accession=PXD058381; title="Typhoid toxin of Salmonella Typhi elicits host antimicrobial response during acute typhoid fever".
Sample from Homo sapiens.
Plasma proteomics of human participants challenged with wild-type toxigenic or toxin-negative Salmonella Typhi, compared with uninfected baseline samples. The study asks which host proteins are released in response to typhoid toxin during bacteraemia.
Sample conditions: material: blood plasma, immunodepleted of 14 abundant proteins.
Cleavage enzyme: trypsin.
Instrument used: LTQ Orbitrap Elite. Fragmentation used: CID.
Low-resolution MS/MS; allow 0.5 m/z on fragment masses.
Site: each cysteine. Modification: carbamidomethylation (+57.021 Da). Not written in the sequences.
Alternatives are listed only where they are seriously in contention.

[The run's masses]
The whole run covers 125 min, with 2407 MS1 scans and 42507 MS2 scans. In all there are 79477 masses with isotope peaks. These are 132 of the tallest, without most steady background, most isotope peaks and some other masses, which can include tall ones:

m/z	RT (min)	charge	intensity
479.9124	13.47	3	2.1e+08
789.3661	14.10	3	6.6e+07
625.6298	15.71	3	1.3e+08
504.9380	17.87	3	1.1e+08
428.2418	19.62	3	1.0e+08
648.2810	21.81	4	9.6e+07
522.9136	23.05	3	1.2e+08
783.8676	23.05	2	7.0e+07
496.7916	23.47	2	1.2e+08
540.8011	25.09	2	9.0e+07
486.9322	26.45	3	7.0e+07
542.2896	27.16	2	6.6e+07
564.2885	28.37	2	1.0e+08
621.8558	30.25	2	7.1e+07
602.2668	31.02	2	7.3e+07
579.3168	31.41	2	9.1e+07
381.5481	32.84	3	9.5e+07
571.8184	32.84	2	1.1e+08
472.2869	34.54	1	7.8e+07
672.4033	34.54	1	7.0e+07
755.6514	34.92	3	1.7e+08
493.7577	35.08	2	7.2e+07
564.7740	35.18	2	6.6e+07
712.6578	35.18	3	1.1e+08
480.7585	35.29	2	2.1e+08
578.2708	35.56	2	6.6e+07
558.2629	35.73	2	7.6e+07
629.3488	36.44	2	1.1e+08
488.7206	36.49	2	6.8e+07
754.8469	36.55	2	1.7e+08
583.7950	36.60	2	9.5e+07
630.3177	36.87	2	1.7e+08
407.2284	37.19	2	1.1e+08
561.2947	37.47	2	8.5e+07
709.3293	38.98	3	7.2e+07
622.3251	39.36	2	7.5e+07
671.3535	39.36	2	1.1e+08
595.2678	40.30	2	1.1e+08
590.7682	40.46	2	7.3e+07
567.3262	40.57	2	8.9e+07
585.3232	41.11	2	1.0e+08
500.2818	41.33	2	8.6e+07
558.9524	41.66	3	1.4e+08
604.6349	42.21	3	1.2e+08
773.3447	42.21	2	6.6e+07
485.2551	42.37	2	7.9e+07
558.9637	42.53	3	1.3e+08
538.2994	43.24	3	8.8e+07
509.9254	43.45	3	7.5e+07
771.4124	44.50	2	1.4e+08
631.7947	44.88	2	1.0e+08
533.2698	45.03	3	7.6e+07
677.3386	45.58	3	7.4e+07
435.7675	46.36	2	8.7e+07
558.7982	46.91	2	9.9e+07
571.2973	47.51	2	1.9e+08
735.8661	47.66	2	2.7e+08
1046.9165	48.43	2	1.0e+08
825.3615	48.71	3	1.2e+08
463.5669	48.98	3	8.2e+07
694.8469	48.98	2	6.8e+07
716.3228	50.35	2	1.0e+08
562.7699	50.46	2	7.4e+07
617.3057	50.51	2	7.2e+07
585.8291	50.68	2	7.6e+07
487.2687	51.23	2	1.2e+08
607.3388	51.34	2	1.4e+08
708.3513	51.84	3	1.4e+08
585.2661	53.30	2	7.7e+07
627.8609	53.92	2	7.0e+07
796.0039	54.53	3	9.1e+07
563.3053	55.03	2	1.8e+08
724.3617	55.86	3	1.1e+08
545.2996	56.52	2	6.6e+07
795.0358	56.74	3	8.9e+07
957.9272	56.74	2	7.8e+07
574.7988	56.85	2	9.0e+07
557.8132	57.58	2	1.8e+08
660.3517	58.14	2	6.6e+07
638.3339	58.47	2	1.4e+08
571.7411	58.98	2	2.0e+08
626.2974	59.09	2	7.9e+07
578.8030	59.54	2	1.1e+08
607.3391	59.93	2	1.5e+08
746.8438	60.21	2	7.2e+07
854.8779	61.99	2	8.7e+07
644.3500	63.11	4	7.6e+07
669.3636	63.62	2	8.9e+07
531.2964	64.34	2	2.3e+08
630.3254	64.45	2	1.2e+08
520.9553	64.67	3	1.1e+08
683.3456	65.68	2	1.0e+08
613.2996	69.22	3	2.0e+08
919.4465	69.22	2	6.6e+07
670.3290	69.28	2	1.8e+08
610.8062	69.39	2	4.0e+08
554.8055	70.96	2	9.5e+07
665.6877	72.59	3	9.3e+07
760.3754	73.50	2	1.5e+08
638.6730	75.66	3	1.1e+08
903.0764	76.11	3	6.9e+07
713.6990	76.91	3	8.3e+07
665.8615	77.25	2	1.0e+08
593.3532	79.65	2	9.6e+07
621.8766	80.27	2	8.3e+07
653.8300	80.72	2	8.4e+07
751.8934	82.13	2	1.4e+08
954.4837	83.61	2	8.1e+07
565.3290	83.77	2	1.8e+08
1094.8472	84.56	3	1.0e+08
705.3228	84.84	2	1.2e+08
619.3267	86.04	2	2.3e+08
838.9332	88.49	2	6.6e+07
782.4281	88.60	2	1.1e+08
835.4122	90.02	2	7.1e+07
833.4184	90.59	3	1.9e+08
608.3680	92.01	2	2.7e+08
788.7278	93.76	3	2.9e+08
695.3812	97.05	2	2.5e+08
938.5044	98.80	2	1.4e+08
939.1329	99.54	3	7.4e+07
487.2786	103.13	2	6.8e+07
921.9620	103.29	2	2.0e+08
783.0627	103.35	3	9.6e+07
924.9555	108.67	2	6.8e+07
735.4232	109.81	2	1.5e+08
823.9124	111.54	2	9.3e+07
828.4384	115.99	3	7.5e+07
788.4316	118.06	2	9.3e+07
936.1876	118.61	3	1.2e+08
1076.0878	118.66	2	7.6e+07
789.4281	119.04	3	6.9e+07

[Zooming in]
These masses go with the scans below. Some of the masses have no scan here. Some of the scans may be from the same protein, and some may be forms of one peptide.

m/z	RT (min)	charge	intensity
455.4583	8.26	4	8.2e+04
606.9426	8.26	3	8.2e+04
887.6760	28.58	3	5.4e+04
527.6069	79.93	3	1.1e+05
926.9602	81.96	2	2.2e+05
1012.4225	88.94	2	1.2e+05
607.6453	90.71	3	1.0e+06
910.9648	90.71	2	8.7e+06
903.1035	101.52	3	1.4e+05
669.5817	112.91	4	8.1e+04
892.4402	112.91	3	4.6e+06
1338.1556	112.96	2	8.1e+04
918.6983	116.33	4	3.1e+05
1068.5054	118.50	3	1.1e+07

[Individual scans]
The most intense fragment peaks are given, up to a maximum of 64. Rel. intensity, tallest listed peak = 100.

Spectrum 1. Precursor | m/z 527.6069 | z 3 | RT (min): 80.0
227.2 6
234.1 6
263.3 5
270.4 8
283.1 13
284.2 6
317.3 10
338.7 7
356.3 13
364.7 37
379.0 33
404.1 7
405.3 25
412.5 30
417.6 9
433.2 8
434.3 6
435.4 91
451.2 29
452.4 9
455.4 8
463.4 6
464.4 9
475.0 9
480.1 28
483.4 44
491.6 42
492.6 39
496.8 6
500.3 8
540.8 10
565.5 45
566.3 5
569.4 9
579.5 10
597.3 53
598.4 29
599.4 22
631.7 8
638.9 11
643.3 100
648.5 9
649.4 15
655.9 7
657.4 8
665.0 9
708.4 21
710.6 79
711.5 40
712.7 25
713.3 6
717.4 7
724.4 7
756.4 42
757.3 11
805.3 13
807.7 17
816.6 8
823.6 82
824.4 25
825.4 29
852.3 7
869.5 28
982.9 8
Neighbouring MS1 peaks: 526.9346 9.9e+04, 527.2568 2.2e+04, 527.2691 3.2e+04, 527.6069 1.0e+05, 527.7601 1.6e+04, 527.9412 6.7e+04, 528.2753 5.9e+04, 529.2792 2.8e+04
Assignment: RQDNEILIFW(diox)SK (0.90)
Source protein: C-reactive protein (CRP, P02741)
Fragment ions:
ion	m/z
b5	643.3
b7++	435.4
b9++	565.5
b6	756.4
b8++	491.6
b6++	379.0
y6	825.4
b7	869.5
b6 isotope	757.3
y2	234.1

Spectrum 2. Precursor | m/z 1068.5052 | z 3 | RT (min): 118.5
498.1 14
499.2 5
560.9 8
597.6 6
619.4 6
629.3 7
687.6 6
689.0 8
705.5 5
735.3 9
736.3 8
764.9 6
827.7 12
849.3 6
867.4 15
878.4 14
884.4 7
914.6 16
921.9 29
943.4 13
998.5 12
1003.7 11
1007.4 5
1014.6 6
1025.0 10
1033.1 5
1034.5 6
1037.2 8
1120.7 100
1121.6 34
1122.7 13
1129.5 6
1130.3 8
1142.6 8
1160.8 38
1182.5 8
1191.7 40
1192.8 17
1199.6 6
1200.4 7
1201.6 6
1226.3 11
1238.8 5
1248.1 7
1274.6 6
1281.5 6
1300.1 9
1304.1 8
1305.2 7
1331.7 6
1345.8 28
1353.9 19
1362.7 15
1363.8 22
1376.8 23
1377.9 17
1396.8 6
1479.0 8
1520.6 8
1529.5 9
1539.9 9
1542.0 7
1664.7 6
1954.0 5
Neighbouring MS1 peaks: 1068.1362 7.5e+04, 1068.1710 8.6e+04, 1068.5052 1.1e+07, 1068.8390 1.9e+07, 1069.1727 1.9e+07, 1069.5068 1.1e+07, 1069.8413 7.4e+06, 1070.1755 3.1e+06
Assignment: EYANQFMWEYSTNYGQAPLSLLVSYTK (0.99)
Source protein: Vitamin D-binding protein (GC, P02774)
Fragment ions:
ion	m/z
y10	1120.7
y11	1191.7
y20++	1160.8
y10 isotope	1121.6
y17++	921.9
y13	1376.8
y23++	1363.8
b23++	1353.9
y11 isotope	1192.8
y13 isotope	1377.9
b14++	914.6
b7-NH3	867.4
y16++	878.4
y4	498.1
b15++	943.4
y15++	827.7
y21++	1226.3
y14	1539.9
b6-H2O	735.3
b26++	1529.5
y22++	1300.1
y13++	689.0
b22++	1304.1
b25++	1479.0
y10++	560.9
b7	884.4
b13	1664.7
b9	1199.6
b21-H2O++	1238.8
y4 isotope	499.2

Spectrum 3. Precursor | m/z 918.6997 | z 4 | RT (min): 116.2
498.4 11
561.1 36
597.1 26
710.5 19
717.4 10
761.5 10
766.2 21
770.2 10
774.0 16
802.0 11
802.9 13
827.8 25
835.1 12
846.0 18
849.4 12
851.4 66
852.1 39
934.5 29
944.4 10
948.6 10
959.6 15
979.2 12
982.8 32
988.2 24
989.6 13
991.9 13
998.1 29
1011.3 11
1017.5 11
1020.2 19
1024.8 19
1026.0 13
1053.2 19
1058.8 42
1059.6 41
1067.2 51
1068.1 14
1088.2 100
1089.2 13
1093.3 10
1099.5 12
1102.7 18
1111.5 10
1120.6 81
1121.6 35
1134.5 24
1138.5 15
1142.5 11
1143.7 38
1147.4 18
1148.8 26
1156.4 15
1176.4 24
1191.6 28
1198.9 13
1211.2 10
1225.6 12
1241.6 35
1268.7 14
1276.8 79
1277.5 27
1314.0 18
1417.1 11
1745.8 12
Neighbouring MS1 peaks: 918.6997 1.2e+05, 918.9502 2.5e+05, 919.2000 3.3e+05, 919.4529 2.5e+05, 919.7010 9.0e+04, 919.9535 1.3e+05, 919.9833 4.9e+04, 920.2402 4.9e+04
Against scan 2, the neutral mass is about 468.28 Da heavier. The peaks in common include scan 2's y4, y10, y10++ and y11. Shifted by that mass, divided by the ion's charge: that scan's b14++ to 1148.8 (b18++ here).
Assignment: KDPKEYANQFMWEYSTNYGQAPLSLLVSYTK (0.99)
Source protein: Vitamin D-binding protein (GC, P02774)
Fragment ions:
ion	m/z
b28+++	1088.2
y10	1120.6
b21++	1276.8
b21+++	851.4
b17++	1067.2
y29+++	1143.7
y10++	561.1
y10 isotope	1121.6
y11	1191.6
b18++	1148.8
y5	597.1
y15++ or b20+++	827.8
b25+++	988.2
b18+++	766.2
y6	710.5
b15++	959.6
y4	498.4
y28+++	1111.5

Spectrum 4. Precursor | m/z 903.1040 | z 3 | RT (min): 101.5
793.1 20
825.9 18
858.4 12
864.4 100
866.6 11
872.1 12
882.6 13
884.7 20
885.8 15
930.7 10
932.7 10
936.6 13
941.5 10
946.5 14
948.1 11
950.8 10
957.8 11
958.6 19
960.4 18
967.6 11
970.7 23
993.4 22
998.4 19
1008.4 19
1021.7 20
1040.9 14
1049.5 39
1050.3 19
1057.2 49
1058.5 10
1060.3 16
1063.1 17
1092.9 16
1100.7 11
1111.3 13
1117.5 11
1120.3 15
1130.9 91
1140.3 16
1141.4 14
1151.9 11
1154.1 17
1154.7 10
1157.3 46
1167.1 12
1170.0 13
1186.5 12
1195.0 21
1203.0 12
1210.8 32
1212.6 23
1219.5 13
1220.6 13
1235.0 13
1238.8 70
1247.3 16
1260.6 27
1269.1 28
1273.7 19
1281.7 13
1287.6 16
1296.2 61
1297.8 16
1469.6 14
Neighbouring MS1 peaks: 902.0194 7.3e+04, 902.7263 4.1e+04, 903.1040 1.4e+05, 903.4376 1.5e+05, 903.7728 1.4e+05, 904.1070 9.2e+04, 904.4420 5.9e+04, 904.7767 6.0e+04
Assignment: VANYFDW(diox)ISYHVGRPFISQYNV (0.30)
Source protein: Complement factor I (CFI, P05156), if the peptide is right
Fragment ions:
ion	m/z
b21+++	864.4
y18++	1130.9
b20++	1238.8
y17++	1057.2
b19++	1157.3
b17++	1049.5
y20++	1269.1
b13++	793.1
b18++	1092.9
y8	967.6

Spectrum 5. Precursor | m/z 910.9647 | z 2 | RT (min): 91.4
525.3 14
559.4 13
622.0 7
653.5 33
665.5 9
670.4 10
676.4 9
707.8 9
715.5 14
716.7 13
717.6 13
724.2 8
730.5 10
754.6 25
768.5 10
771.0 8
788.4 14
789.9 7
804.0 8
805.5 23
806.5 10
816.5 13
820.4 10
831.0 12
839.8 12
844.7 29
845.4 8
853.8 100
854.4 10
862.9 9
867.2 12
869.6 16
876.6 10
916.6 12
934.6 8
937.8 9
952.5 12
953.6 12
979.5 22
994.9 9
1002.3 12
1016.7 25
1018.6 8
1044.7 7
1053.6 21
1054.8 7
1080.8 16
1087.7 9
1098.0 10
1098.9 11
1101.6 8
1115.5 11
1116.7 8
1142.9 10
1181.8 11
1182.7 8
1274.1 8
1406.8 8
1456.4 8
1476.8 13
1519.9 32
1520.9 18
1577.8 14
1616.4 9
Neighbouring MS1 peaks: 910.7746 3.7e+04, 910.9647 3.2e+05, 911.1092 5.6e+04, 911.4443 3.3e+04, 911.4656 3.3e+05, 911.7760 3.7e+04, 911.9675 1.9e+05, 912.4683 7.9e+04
Assignment: YEVQGEVFTKPQLWP (0.99)
Source protein: C-reactive protein (CRP, P02741)
Fragment ions:
ion	m/z
b14++	853.8
b13	1519.9
y8	1016.7
b7	805.5
b9	1053.6
b13 isotope	1520.9
y7	869.6
y4-H2O	525.3
y12++	715.5
b7-NH3	788.4
b5-H2O	559.4
b8	952.5
b10	1181.8
b7 isotope	806.5
y6	768.5
b10 isotope	1182.7
b12	1406.8
b8-H2O	934.6

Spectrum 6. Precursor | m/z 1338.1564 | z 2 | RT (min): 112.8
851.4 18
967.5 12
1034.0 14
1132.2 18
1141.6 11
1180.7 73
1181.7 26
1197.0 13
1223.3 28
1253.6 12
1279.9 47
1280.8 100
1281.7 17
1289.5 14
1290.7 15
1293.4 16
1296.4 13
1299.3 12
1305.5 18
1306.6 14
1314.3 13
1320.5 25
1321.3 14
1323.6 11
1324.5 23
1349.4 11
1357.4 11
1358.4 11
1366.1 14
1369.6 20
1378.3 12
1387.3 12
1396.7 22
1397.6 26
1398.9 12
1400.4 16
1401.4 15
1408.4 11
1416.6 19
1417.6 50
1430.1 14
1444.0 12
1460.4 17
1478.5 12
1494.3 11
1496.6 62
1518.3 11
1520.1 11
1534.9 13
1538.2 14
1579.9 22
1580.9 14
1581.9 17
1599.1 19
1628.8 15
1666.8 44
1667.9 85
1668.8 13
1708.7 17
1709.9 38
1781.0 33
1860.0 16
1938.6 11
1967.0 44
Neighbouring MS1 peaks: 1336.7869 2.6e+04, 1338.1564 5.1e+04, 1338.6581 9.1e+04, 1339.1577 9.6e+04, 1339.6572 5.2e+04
Assignment: VANYFDWISYHVGRPFISQYNV (0.90)
Source protein: Complement factor I (CFI, P05156)
Fragment ions:
ion	m/z
y10	1180.7
y11	1279.9
y14	1666.8
y10 isotope	1181.7
y13	1579.9
b11	1396.7
y12	1416.6
b14	1708.7
y13 isotope	1580.9
b13-H2O	1534.9
y8	967.5

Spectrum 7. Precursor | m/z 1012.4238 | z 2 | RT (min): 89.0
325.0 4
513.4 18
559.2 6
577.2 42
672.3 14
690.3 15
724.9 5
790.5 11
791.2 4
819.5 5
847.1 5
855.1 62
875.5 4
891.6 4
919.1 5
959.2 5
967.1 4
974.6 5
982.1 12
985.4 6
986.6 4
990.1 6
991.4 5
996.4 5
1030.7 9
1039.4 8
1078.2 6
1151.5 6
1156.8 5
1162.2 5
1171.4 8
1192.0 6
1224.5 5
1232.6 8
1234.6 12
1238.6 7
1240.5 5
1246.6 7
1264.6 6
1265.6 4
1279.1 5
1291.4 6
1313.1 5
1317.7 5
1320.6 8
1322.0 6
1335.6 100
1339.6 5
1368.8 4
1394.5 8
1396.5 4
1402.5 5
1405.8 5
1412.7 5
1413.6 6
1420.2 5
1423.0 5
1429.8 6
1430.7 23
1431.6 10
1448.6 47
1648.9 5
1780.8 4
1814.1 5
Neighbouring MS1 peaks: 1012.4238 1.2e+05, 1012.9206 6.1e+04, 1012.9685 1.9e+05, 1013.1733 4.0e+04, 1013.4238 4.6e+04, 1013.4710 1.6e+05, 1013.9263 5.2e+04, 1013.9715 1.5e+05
Assignment: (fo)-WTPYQGCEALCCPEPK (0.40)
Source protein: C4b-binding protein alpha chain (C4BPA, P04003), if the peptide is right
Fragment ions:
ion	m/z
y14++	855.1
y12	1448.6
y12-H2O	1430.7
b10	1234.6
y6	790.5
y12-H2O isotope	1431.6
b11	1394.5
y11	1320.6
y10-NH3	1246.6
y12++	724.9
y8	974.6
b14	1780.8

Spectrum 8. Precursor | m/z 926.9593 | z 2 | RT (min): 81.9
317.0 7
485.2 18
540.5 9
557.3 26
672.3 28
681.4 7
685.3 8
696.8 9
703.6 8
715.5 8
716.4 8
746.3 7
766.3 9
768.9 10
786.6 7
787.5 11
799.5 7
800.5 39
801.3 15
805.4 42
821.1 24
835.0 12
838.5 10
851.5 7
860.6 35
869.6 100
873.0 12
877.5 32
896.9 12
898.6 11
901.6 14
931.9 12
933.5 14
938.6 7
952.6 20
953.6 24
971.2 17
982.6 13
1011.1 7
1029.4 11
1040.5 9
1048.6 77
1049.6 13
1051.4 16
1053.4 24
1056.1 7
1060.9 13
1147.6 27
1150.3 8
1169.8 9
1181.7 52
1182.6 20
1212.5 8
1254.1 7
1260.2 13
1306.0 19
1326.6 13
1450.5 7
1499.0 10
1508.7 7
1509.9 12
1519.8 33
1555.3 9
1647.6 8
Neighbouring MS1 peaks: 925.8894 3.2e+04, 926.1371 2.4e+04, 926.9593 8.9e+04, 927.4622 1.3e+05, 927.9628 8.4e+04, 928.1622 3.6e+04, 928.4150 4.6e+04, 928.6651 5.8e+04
Against scan 5, the neutral mass is about 31.99 Da heavier. Shared peaks include scan 5's b7, b8, b9, b10 and b13. Moved by the same mass, divided by the ion's charge: that scan's b14++ to 869.6, y6 to 800.5, y7 to 901.6, y8 to 1048.6.
Assignment: YEVQGEVFTKPQLW(diox)P (0.90)
Source protein: C-reactive protein (CRP, P02741)
Fragment ions:
ion	m/z
b14++	869.6
y8	1048.6
b10	1181.7
b7	805.4
y6	800.5
b14-H2O++	860.6
b13	1519.8
y5	672.3
y9	1147.6
y4-H2O	557.3
b9	1053.4
b8	952.6
b10 isotope	1182.6
y6 isotope	801.3
y7	901.6
y8 isotope	1049.6
b7-H2O	787.5

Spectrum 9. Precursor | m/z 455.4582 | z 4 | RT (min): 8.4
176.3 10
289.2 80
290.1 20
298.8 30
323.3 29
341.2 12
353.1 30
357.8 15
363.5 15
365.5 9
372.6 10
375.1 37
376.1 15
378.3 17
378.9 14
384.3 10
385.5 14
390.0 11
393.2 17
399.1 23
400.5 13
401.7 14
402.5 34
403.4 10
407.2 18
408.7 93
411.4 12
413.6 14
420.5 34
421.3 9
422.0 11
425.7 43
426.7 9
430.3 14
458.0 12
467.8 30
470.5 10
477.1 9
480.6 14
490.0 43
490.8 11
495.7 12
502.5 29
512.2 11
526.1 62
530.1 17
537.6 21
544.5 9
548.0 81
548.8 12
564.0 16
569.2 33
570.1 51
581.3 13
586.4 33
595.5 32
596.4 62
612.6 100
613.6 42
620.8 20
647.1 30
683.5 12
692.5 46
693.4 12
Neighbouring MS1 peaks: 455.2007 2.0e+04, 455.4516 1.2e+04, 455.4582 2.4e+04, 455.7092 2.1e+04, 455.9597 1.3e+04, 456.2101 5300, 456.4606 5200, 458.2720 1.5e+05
Assignment: VRQGHVEQCECFGGR (0.99)
Source protein: Hepatocyte growth factor activator serine protease (HGFAC, Q04756)
Fragment ions:
ion	m/z
b10++	612.6
b10+++	408.7
b9++	548.0
y3	289.2
y5	596.4
b11++	692.5
y5++	298.8
b8++	467.8
b3	384.3

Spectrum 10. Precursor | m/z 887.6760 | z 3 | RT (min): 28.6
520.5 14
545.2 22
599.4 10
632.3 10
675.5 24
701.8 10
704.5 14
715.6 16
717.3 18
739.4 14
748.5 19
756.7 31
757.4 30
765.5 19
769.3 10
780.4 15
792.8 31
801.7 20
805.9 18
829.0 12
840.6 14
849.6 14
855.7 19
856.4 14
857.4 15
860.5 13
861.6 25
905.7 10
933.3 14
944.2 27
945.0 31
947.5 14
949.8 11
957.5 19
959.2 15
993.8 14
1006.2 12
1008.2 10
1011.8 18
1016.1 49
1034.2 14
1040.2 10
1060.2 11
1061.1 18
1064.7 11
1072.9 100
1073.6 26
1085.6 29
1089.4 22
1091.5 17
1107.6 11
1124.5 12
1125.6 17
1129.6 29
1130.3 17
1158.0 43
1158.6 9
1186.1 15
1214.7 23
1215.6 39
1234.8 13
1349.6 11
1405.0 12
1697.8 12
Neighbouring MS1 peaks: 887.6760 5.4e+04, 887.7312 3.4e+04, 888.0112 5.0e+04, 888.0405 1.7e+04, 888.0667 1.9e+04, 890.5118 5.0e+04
Assignment: ACDGINDCGDQSDELCCKACQGK (0.90)
Source protein: Complement factor I (CFI, P05156)
Fragment ions:
ion	m/z
y18++	1072.9
y17++	1016.1
y20++	1158.0
y21++	1215.6
y13++	792.8
y19++	1129.6
b19++	1085.6
y5-H2O	545.2
y9	1124.5
b14++	769.3
b16++	905.7

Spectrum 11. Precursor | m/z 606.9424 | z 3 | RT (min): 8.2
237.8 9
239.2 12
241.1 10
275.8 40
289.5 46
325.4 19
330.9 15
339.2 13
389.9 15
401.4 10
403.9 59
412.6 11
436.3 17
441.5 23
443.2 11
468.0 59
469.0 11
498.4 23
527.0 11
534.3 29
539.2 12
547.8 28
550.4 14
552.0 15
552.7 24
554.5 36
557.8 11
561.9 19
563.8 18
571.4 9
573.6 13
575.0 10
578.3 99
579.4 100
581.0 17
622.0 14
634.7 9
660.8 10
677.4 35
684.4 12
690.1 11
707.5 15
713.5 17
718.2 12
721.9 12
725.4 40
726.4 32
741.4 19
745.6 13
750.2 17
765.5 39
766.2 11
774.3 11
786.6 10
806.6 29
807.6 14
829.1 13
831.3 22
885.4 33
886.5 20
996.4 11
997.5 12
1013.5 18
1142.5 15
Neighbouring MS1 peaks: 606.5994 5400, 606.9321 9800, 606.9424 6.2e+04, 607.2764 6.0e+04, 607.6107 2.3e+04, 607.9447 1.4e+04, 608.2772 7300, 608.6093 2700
Assignment: VRQGHVEQCECFGGR (0.99)
Source protein: Hepatocyte growth factor activator serine protease (HGFAC, Q04756)
Fragment ions:
ion	m/z
b5 or y5-H2O	578.3
b7++	403.9
b8++	468.0
y3 or b5++	289.5
y6	725.4
b6	677.4
y7	885.4
b7	806.6
b9++	547.8
b4	441.5
y7 isotope	886.5
y8	1013.5
y4	436.3
y6-H2O	707.5
y9	1142.5
b7 isotope	807.6
b6++	339.2
b2-NH3	239.2
b12++	766.2
y7++	443.2
y11++	690.1

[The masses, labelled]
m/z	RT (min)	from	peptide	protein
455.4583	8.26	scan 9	VRQGHVEQCECFGGR	HGFAC
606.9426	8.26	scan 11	VRQGHVEQCECFGGR	HGFAC
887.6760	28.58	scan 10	ACDGINDCGDQSDELCCKACQGK	CFI
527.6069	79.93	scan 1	RQDNEILIFW(diox)SK	CRP
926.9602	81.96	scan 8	YEVQGEVFTKPQLW(diox)P	CRP
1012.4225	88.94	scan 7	(fo)-WTPYQGCEALCCPEPK (only a guess)	C4BPA, if the peptide is right
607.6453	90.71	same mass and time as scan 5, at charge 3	YEVQGEVFTKPQLWP	CRP
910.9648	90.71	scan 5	YEVQGEVFTKPQLWP	CRP
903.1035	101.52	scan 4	VANYFDW(diox)ISYHVGRPFISQYNV (only a guess)	CFI, if the peptide is right
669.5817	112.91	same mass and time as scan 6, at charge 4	VANYFDWISYHVGRPFISQYNV	CFI
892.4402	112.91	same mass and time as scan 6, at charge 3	VANYFDWISYHVGRPFISQYNV	CFI
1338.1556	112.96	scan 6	VANYFDWISYHVGRPFISQYNV	CFI
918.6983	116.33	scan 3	KDPKEYANQFMWEYSTNYGQAPLSLLVSYTK	GC
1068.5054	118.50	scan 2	EYANQFMWEYSTNYGQAPLSLLVSYTK	GC

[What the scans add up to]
- Scans 1, 5 and 8: 2 peptides of C-reactive protein (CRP, P02741). These scans cover residues 76-87 and 210-224 of its 224 residues.
- Scans 2 and 3: 2 peptides of Vitamin D-binding protein (GC, P02774). These scans cover residues 150-180 of its 474 residues.
- Scans 6 and 10: 2 peptides of Complement factor I (CFI, P05156). These scans cover residues 240-262 and 562-583 of its 583 residues. Scan 4 may belong here too.